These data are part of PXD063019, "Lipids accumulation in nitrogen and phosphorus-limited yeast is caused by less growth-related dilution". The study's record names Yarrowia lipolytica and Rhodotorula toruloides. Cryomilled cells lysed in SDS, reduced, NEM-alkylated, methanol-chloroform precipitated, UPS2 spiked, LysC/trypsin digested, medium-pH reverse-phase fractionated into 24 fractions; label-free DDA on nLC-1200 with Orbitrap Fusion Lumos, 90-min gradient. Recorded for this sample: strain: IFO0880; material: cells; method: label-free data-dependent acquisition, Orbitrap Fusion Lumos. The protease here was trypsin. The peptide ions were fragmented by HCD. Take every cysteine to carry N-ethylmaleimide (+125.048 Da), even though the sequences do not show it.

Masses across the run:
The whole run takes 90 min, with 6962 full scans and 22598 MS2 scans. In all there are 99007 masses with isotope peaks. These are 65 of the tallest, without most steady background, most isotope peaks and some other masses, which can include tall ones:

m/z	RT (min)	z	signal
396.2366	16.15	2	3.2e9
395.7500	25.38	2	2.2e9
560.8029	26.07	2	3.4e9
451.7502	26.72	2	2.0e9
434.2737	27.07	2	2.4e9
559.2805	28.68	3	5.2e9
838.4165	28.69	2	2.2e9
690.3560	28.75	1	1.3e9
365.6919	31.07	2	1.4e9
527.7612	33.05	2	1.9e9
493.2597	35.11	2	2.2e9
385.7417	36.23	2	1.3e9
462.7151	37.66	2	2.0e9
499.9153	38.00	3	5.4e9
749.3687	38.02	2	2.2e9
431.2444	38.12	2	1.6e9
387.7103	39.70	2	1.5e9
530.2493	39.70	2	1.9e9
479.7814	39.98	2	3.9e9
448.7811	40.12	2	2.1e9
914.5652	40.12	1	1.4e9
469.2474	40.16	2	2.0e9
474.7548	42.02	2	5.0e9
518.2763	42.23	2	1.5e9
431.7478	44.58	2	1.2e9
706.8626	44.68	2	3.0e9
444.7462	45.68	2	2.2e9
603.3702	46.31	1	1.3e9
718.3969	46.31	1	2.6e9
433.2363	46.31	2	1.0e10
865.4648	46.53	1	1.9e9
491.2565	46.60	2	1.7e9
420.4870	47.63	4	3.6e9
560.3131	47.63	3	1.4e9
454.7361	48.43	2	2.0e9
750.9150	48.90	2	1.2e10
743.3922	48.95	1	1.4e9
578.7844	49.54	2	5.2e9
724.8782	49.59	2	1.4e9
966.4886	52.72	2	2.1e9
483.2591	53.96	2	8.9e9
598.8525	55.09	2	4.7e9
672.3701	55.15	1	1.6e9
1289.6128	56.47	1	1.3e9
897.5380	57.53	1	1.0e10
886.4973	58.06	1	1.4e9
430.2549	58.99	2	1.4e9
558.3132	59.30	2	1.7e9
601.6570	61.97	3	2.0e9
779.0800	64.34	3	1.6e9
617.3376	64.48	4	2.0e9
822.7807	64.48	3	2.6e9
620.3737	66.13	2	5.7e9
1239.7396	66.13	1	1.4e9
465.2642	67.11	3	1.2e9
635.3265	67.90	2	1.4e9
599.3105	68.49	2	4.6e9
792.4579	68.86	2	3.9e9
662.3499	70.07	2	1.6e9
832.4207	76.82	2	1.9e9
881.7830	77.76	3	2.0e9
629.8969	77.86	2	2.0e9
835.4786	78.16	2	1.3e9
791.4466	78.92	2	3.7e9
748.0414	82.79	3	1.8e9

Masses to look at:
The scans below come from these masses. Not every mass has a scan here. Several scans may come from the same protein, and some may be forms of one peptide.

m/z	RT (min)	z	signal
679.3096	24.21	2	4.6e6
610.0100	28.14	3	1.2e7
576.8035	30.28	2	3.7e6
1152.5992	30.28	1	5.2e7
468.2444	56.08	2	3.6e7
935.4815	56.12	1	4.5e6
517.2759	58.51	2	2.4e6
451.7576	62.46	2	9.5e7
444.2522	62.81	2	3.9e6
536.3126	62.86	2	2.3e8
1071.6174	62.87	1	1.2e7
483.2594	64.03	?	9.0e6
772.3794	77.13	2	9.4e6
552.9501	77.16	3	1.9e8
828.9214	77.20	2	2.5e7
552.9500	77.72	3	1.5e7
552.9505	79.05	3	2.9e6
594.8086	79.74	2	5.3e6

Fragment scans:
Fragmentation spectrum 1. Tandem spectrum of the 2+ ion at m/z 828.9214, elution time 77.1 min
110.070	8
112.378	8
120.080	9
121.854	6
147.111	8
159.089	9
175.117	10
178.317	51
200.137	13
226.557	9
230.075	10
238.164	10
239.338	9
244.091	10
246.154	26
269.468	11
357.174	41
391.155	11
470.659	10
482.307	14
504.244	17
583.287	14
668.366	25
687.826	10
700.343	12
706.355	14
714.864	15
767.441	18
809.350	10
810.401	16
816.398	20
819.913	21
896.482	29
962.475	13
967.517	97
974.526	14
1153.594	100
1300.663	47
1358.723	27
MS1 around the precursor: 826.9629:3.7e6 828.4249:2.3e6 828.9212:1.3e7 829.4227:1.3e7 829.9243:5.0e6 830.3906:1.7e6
Explained peaks: 110.070 H immonium, 120.080 F immonium, 147.111 y1, 159.089 W immonium, 244.091 internal DQ, 357.174 b3, 482.307 y4, 504.244 b4, 668.366 y6, 706.355 y12-NH3++, 714.864 y12++, 767.441 y7, 819.913 parent-H2O++, 896.482 y8, 967.517 y9, 1153.594 y10, 1300.663 y11
Call: IDQFWAEVADHVVK
How sure: very strong

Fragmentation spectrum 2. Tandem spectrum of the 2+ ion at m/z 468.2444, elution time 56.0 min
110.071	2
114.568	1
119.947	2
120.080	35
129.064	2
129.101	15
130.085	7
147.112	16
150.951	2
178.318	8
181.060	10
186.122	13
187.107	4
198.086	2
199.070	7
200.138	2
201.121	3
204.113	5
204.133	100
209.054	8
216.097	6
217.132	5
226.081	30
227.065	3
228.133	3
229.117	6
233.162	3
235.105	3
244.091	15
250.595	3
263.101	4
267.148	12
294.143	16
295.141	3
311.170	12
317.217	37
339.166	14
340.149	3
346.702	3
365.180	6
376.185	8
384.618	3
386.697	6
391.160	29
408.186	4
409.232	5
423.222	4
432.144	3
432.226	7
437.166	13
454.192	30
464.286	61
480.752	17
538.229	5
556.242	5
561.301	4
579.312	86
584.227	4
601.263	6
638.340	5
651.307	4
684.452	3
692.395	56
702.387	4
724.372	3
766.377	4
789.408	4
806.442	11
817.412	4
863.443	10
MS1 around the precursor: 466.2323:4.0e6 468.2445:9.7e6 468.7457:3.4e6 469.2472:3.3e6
Explained peaks: 120.080 F immonium, 129.101 y1-H2O, 130.085 y1-NH3, 147.112 y1, 186.122 y2-H2O, 187.107 y2-NH3, 200.138 internal NL-CO, 201.121 internal LD-CO, 204.133 y2, 216.097 a2, 226.081 b2-H2O, 227.065 b2-NH3, 228.133 internal NL, 229.117 internal LD, 235.105 internal DF-CO, 244.091 b2, 263.101 internal DF, 317.217 y3, 339.166 b3-H2O, 340.149 b3-NH3, 346.702 y6++, 376.185 internal LDF, 454.192 b4-H2O, 464.286 y4, 561.301 y5-H2O, 579.312 y5, 601.263 b5-H2O, 692.395 y6, 789.408 y7-NH3, 806.442 y7
Call: ENLDFLGK
How sure: very strong

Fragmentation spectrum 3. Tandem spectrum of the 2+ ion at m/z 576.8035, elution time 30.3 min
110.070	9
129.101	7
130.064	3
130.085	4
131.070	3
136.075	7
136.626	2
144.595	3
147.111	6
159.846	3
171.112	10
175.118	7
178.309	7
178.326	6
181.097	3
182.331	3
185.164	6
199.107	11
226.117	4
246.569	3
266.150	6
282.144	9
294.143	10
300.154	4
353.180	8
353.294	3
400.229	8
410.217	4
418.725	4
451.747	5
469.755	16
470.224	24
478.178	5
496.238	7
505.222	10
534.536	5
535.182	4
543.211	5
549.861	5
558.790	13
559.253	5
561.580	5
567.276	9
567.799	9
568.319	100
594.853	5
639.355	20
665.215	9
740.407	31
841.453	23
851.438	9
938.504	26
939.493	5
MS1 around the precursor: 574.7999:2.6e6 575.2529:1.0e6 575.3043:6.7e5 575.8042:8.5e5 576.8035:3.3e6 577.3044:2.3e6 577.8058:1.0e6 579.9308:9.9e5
Explained peaks: 171.112 internal TP-CO, 175.118 y1, 181.097 internal TP-H2O, 199.107 internal TP, 226.117 internal PQ, 266.150 internal PAP, 282.144 internal TPT-H2O, 294.143 b3-H2O, 300.154 internal TPT, 400.229 y3, 469.755 y9++, 496.238 b5-H2O, 567.276 b6-H2O, 567.799 parent-H2O++, 568.319 y5, 639.355 y6, 740.407 y7, 841.453 y8, 938.504 y9
Call: (+42.01)-ATPTTAPAPQR
How sure: very strong

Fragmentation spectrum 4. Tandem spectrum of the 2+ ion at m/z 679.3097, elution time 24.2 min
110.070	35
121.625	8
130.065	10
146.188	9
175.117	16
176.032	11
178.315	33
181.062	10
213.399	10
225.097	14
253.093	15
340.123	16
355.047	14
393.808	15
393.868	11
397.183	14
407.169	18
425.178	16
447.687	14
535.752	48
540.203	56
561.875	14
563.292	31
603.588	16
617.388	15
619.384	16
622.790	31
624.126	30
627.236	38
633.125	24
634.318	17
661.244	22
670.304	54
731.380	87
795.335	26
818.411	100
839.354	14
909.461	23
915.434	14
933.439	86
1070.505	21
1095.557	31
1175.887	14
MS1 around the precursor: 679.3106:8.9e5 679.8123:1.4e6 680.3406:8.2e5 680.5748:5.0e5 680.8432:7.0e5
Explained peaks: 110.070 H immonium, 175.117 y1, 225.097 internal SH, 253.093 internal HD, 340.123 internal SHD, 397.183 a4, 407.169 b4-H2O, 425.178 b4, 535.752 y9++, 540.203 b5, 563.292 y4, 622.790 y11++, 627.236 b6, 670.304 parent-H2O++, 731.380 y6, 795.335 b8, 818.411 y7, 915.434 y8-H2O, 933.439 y8, 1070.505 y9
Call: (+42.01)-ASSHDSPAPQYR
How sure: very strong

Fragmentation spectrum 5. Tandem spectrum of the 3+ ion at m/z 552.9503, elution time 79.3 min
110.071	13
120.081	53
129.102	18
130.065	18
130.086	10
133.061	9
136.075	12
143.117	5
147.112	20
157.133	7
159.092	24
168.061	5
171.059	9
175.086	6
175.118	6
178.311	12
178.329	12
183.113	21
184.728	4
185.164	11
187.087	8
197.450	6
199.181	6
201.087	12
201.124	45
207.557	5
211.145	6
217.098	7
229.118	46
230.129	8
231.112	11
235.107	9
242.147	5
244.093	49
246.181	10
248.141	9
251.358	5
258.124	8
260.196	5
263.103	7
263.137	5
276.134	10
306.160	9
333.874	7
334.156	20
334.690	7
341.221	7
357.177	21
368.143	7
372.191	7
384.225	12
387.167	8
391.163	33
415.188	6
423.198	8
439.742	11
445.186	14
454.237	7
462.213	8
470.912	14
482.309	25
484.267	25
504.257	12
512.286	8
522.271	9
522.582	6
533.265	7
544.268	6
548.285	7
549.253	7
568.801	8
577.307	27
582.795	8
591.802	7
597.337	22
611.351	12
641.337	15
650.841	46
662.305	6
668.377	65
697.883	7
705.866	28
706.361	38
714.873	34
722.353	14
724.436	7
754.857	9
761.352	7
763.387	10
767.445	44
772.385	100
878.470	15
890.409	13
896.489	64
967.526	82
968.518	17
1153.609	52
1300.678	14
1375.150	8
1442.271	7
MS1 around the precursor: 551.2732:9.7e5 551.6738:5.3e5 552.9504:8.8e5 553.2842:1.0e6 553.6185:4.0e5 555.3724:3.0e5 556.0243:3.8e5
The same neutral mass as scan 1, in a different charge state, but 2 min later. Recurring here: that scan's y4, y6, y7, y8, y9, y10, y11 and y12++.
Explained peaks: 110.071 H immonium, 120.081 F immonium, 129.102 y1-H2O, 130.086 y1-NH3, 147.112 y1, 159.092 W immonium, 201.087 internal AE, 201.124 a2, 229.118 b2, 230.129 internal WA-CO, 244.093 internal DQ, 246.181 y2, 248.141 internal QF-CO, 258.124 internal WA, 276.134 internal QF, 306.160 internal FW-CO, 334.156 internal FW, 334.690 y6++, 357.177 b3, 384.225 y7++, 387.167 internal WAE, 391.163 internal DQF, 423.198 internal VADH, 439.742 y8-H2O++, 462.213 internal QFW, 482.309 y4, 484.267 y9++, 504.257 b4, 568.801 y10-NH3++, 577.307 y10++, 597.337 y5, 650.841 y11++, 668.377 y6, 705.866 y12-H2O++, 706.361 y12-NH3++, 714.873 y12++, 761.352 b6, 763.387 y13-H2O++, 767.445 y7, 772.385 y13++, 878.470 y8-H2O, 890.409 b7, 896.489 y8, 967.526 y9, 1153.609 y10, 1300.678 y11
Call: IDQFWAEVADHVVK
How sure: very strong

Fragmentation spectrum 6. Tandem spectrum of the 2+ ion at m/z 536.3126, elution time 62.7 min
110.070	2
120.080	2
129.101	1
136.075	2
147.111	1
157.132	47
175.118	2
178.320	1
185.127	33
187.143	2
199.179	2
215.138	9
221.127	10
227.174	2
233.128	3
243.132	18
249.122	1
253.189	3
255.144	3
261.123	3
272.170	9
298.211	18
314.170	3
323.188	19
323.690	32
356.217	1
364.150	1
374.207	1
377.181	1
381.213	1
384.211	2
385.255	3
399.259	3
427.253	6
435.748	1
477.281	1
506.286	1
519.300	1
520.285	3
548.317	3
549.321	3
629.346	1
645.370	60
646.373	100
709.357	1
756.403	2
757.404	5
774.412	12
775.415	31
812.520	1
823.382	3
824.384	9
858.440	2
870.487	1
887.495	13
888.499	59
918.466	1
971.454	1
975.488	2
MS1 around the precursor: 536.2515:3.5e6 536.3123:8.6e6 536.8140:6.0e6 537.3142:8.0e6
Explained peaks: 136.075 Y immonium, 157.132 a2, 175.118 y1, 185.127 b2, 199.179 internal IL-CO, 215.138 internal LE-CO, 227.174 internal IL, 233.128 internal PY-CO, 243.132 internal LE, 255.144 y2-NH3, 261.123 internal PY, 272.170 y2, 298.211 b3, 323.188 y5++, 356.217 internal ILE, 374.207 internal PYL, 385.255 y3, 399.259 a4, 427.253 b4, 548.317 y4, 645.370 y5, 756.403 y6-H2O, 774.412 y6, 887.495 y7
Call: AILEPYLPR
How sure: very strong

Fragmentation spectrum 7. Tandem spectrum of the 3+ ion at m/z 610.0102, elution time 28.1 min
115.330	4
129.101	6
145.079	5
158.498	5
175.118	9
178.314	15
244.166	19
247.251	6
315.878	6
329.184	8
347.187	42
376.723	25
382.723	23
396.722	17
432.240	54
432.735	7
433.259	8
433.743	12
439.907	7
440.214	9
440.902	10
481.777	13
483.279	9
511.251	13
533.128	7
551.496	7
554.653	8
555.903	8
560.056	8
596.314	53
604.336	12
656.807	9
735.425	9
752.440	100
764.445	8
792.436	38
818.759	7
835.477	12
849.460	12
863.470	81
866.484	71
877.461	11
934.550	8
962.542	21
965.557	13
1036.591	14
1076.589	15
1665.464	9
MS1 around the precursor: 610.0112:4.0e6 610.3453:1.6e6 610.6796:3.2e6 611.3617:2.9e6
Explained peaks: 129.101 y1-H2O, 244.166 y2, 347.187 b7++, 376.723 y7++, 396.722 b8++, 432.240 b9++, 433.743 y8++, 440.214 internal PTPSG, 481.777 b10++, 483.279 y9++, 596.314 b6, 604.336 parent-NH3+++, 752.440 y7, 764.445 a8, 792.436 b8, 835.477 a9, 849.460 y8-NH3, 863.470 b9, 866.484 y8, 934.550 a10, 962.542 b10, 965.557 y9, 1036.591 y10, 1076.589 b11
Call: RPTPSGPVAVNPSRPAPK
How sure: strong

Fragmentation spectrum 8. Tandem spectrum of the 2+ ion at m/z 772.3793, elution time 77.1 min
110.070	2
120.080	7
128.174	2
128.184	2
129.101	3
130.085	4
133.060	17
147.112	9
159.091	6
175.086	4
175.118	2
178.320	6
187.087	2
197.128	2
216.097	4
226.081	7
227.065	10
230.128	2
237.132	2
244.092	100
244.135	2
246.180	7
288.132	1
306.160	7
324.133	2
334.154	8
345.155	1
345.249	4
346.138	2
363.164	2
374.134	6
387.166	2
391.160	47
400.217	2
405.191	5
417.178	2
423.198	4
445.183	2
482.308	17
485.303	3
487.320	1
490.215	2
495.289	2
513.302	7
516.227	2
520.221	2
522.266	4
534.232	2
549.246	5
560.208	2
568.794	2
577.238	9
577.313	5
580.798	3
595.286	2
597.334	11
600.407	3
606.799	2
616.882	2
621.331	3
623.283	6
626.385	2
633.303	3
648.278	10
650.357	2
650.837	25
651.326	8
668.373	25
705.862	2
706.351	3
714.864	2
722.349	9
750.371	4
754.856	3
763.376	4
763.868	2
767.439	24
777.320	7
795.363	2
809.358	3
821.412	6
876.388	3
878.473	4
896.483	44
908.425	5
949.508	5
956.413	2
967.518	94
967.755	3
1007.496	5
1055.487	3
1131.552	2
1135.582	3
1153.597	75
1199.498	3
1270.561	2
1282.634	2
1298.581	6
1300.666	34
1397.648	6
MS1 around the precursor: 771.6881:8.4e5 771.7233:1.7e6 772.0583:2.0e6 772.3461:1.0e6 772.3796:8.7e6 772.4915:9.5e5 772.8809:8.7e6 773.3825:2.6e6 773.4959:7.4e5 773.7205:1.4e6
Against scan 1, the neutral mass is about 113.08 Da lighter. Shared peaks include scan 1's y4, y6, y7, y8, y9, y10, y11 and y12++. Moved by the same mass: scan 1's b3 to 244.092 (b2 here), b4 to 391.160 (b3 here).
Explained peaks: 110.070 H immonium, 120.080 F immonium, 129.101 y1-H2O, 130.085 y1-NH3, 147.112 y1, 159.091 W immonium, 216.097 a2, 226.081 b2-H2O, 227.065 b2-NH3, 237.132 internal HV, 244.092 b2, 246.180 y2, 306.160 internal FW-CO, 334.154 internal FW, 345.249 y3, 363.164 a3, 374.134 b3-NH3, 387.166 internal WAE, 391.160 b3, 405.191 internal FWA, 423.198 internal VADH, 482.308 y4, 534.232 internal FWAE, 549.246 a4, 560.208 b4-NH3, 568.794 y10-NH3++, 577.238 b4, 597.334 y5, 648.278 b5, 650.357 y6-H2O, 650.837 y11++, 668.373 y6, 705.862 y12-H2O++, 706.351 y12-NH3++, 714.864 y12++, 763.376 parent-H2O++, 763.868 parent-NH3++, 767.439 y7, 777.320 b6, 876.388 b7, 878.473 y8-H2O, 896.483 y8, 949.508 y9-H2O, 967.518 y9, 1135.582 y10-H2O, 1153.597 y10, 1199.498 b10, 1298.581 b11, 1300.666 y11, 1397.648 b12
Call: DQFWAEVADHVVK
How sure: very strong

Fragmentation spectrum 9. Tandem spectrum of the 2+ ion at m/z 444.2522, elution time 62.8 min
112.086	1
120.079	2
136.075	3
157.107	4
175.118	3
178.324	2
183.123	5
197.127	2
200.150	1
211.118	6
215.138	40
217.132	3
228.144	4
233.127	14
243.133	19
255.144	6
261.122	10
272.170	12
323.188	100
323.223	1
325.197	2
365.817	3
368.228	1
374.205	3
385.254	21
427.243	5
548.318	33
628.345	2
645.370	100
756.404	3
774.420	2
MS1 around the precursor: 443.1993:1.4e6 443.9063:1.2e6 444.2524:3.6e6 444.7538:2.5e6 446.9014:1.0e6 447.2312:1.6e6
Compared with scan 6, the neutral mass is about 184.12 Da lighter. The peaks in common include that scan's y1, y2, y3, y4, y5 and y5++. Shifted by that mass: scan 6's b4 to 243.133 (b2 here).
Explained peaks: 112.086 R-NH3 immonium, 136.075 Y immonium, 157.107 y1-H2O, 175.118 y1, 215.138 a2, 233.127 internal PY-CO, 243.133 b2, 255.144 y2-NH3, 261.122 internal PY, 272.170 y2, 323.188 y5++, 368.228 y3-NH3, 374.205 internal PYL, 385.254 y3, 548.318 y4, 628.345 y5-NH3, 645.370 y5, 756.404 y6-H2O
Call: LEPYLPR
How sure: very strong

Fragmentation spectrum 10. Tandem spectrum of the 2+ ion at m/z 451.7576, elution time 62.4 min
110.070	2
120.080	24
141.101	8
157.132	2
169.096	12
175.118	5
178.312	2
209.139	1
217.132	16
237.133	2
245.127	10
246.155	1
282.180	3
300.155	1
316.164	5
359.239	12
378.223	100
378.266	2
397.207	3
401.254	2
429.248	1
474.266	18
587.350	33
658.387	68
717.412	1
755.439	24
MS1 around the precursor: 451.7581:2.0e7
Explained peaks: 120.080 F immonium, 141.101 internal PA-CO, 169.096 internal PA, 175.118 y1, 217.132 a2, 245.127 b2, 246.155 y2, 282.180 internal PAL, 300.155 internal ALD, 316.164 b3, 359.239 y3, 378.223 y7++, 397.207 internal PALD, 401.254 a4, 429.248 b4, 474.266 y4, 587.350 y5, 658.387 y6, 755.439 y7
Call: FPALDLAR
How sure: very strong

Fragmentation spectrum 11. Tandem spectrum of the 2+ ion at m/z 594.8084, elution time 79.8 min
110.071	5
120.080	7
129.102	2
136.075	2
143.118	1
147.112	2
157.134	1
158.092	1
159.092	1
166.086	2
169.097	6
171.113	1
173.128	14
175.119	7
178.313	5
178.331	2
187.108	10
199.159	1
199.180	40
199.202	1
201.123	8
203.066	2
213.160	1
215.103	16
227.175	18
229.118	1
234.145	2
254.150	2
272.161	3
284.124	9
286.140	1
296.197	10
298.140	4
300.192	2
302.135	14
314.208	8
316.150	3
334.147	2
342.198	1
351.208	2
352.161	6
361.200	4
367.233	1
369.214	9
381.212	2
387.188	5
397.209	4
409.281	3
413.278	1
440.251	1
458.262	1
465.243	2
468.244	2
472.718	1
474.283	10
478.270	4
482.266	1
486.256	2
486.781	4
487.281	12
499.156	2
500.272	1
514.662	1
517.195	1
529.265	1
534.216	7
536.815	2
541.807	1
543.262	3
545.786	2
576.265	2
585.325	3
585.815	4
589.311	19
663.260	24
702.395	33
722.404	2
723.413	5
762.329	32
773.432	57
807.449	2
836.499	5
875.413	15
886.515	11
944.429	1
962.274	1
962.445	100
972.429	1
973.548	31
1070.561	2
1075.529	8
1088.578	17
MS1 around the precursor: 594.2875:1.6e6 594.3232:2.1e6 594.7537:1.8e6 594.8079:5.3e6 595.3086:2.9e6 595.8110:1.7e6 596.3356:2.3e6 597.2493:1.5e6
Explained peaks: 158.092 y1-NH3, 173.128 internal LS-CO, 175.119 y1, 199.180 a2, 201.123 internal LS, 213.160 internal LV, 227.175 b2, 229.118 internal VE, 296.197 b3-H2O, 300.192 internal SLV, 314.208 b3, 409.281 b4-H2O, 413.278 internal LSLV, 472.718 y7-H2O++, 517.195 y3-NH3, 529.265 y8-H2O++, 534.216 y3, 663.260 y4, 762.329 y5, 875.413 y6, 944.429 y7-H2O, 962.445 y7, 1075.529 y8
Call: LLSLVEMCR
How sure: very strong
Probable second peptide in the scan: VDSLALDLWR, charge 2, m/z 594.32; its peaks: 215.103 b2, 302.135 b3, 361.200 y2, 474.283 y3, 486.256 b5, 589.311 y4, 702.395 y5, 773.432 y6, 886.515 y7, 973.548 y8, 1088.578 y9

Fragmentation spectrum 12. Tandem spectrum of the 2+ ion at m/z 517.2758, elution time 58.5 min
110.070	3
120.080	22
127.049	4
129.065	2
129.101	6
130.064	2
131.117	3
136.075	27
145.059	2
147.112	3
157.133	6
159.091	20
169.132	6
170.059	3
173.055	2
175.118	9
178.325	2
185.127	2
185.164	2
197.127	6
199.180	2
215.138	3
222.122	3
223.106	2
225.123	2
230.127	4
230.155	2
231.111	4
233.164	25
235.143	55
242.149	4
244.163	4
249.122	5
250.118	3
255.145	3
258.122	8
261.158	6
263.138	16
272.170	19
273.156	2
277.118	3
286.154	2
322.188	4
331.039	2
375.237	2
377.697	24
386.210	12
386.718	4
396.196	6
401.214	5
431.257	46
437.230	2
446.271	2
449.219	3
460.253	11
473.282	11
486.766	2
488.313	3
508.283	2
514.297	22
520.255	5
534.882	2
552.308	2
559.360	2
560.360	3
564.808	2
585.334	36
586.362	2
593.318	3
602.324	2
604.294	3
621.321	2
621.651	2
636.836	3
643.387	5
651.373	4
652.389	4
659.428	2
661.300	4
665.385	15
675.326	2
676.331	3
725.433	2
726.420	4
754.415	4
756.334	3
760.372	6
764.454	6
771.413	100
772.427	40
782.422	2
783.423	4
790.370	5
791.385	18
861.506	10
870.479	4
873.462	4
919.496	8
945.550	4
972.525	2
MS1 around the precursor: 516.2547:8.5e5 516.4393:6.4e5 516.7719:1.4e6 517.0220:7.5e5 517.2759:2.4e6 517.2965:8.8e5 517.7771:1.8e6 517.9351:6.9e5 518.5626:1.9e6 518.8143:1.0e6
Explained peaks: 136.075 Y immonium, 157.133 internal AI-CO, 159.091 W immonium, 175.118 y1, 185.127 internal AI, 230.127 internal WA-CO, 235.143 a2, 255.145 y2-NH3, 258.122 internal WA, 263.138 b2, 272.170 y2, 286.154 internal VW, 377.697 y6-NH3++, 386.210 y6++, 401.214 y3, 449.219 b3, 514.297 y4, 520.255 b4, 585.334 y5, 771.413 y6, 870.479 y7
Call: YVWAIEPR
How sure: very strong

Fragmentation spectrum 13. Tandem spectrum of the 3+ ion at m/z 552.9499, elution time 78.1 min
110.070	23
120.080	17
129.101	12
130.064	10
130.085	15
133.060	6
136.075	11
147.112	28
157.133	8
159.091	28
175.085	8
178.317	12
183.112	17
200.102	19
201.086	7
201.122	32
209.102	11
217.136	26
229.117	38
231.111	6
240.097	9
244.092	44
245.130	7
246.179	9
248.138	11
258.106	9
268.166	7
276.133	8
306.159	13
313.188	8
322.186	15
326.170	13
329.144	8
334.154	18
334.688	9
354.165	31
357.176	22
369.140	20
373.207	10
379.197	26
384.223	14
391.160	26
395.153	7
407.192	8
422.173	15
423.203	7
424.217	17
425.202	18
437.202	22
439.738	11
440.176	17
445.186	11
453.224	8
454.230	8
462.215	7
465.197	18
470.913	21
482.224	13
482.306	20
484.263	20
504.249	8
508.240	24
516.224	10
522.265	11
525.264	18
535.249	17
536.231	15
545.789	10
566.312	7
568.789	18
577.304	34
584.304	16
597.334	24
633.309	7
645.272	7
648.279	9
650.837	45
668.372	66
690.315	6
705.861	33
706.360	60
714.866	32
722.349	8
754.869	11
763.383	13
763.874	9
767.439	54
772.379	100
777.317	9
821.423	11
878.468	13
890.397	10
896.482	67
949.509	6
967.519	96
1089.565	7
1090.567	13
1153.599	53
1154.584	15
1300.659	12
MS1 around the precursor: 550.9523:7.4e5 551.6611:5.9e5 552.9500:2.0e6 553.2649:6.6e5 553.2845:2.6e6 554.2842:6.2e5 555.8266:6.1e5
The same neutral mass as scan 1, in a different charge state. Recurring here: that scan's y4, y6, y7, y8, y9, y10, y11 and y12++.
Explained peaks: 110.070 H immonium, 120.080 F immonium, 129.101 y1-H2O, 130.085 y1-NH3, 147.112 y1, 159.091 W immonium, 201.086 internal AE, 201.122 a2, 229.117 b2, 244.092 internal DQ, 246.179 y2, 248.138 internal QF-CO, 276.133 internal QF, 306.159 internal FW-CO, 334.154 internal FW, 334.688 y6++, 357.176 b3, 384.223 y7++, 391.160 internal DQF, 439.738 y8-H2O++, 462.215 internal QFW, 482.306 y4, 484.263 y9++, 504.249 b4, 568.789 y10-NH3++, 577.304 y10++, 597.334 y5, 650.837 y11++, 668.372 y6, 705.861 y12-H2O++, 714.866 y12++, 767.439 y7, 772.379 y13++, 878.468 y8-H2O, 890.397 b7, 896.482 y8, 949.509 y9-H2O, 967.519 y9, 1153.599 y10, 1300.659 y11
Call: IDQFWAEVADHVVK
How sure: very strong

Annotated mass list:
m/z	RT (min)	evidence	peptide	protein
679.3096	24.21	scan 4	(+42.01)-ASSHDSPAPQYR	BY PROTMAP: gi|472587821|gb|EMS25317.1| phospholipase A-2-activating protein [Rhodosporidium toruloides NP11] gi|647398882|emb|CDR43145.1| RHTO0S07e08812g1_1 [Rhodosporidium toruloides] (A0A0K3CHT3)
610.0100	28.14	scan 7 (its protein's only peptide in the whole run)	RPTPSGPVAVNPSRPAPK	D-lactate dehydrogenase (cytochrome) (A0A2T0AE67) (rests on one peptide)
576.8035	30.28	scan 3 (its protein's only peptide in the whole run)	(+42.01)-ATPTTAPAPQR	BY PROTMAP: gi|472580659|gb|EMS18443.1| GABA permease [Rhodosporidium toruloides NP11] gi|647397146|emb|CDR39948.1| RHTO0S04e12420g1_1 [Rhodosporidium toruloides] (A0A0K3CIL5) (rests on one peptide)
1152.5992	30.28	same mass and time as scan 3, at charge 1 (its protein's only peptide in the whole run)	(+42.01)-ATPTTAPAPQR	BY PROTMAP: gi|472580659|gb|EMS18443.1| GABA permease [Rhodosporidium toruloides NP11] gi|647397146|emb|CDR39948.1| RHTO0S04e12420g1_1 [Rhodosporidium toruloides] (A0A0K3CIL5) (rests on one peptide)
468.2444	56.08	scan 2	ENLDFLGK	26S proteasome regulatory subunit RPN2 (A0A0K3CFE6)
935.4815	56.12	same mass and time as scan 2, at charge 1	ENLDFLGK	26S proteasome regulatory subunit RPN2 (A0A0K3CFE6)
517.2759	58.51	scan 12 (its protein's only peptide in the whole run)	YVWAIEPR	FGENESH: predicted gene_3.250 protein (A0A0K3CAN3) (rests on one peptide)
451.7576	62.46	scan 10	FPALDLAR	BY PROTMAP: gi|472587821|gb|EMS25317.1| phospholipase A-2-activating protein [Rhodosporidium toruloides NP11] gi|647398882|emb|CDR43145.1| RHTO0S07e08812g1_1 [Rhodosporidium toruloides] (A0A0K3CHT3)
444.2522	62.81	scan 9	LEPYLPR	26S proteasome regulatory subunit RPN2 (A0A0K3CFE6)
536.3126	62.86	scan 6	AILEPYLPR	26S proteasome regulatory subunit RPN2 (A0A0K3CFE6)
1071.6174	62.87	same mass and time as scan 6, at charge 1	AILEPYLPR	26S proteasome regulatory subunit RPN2 (A0A0K3CFE6)
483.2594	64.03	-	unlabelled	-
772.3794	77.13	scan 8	DQFWAEVADHVVK	26S proteasome regulatory subunit RPN2 (A0A0K3CFE6)
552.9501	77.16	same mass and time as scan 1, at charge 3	IDQFWAEVADHVVK	26S proteasome regulatory subunit RPN2 (A0A0K3CFE6)
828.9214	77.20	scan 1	IDQFWAEVADHVVK	26S proteasome regulatory subunit RPN2 (A0A0K3CFE6)
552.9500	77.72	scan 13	IDQFWAEVADHVVK	26S proteasome regulatory subunit RPN2 (A0A0K3CFE6)
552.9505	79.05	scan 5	IDQFWAEVADHVVK	26S proteasome regulatory subunit RPN2 (A0A0K3CFE6)
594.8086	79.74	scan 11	LLSLVEMCR	Vesicular-fusion protein SEC18 (A0A0K3CPB9)

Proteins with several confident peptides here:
- Scans 1, 2, 5, 6, 8, 9 and 13: 5 peptides of 26S proteasome regulatory subunit RPN2 (FGENESH: predicted gene_3.233, A0A0K3CFE6). These scans cover residues 31-44, 390-397 and 423-431 of its 1035 residues.
- Scans 4 and 10: 2 peptides of BY PROTMAP: gi|472587821|gb|EMS25317.1| phospholipase A-2-activating protein [Rhodosporidium toruloides NP11] gi|647398882|emb|CDR43145.1| RHTO0S07e08812g1_1 [Rhodosporidium toruloides] (FGENESH: predicted gene_7.296, A0A0K3CHT3). These scans cover residues 2-13 and 662-669 of its 838 residues.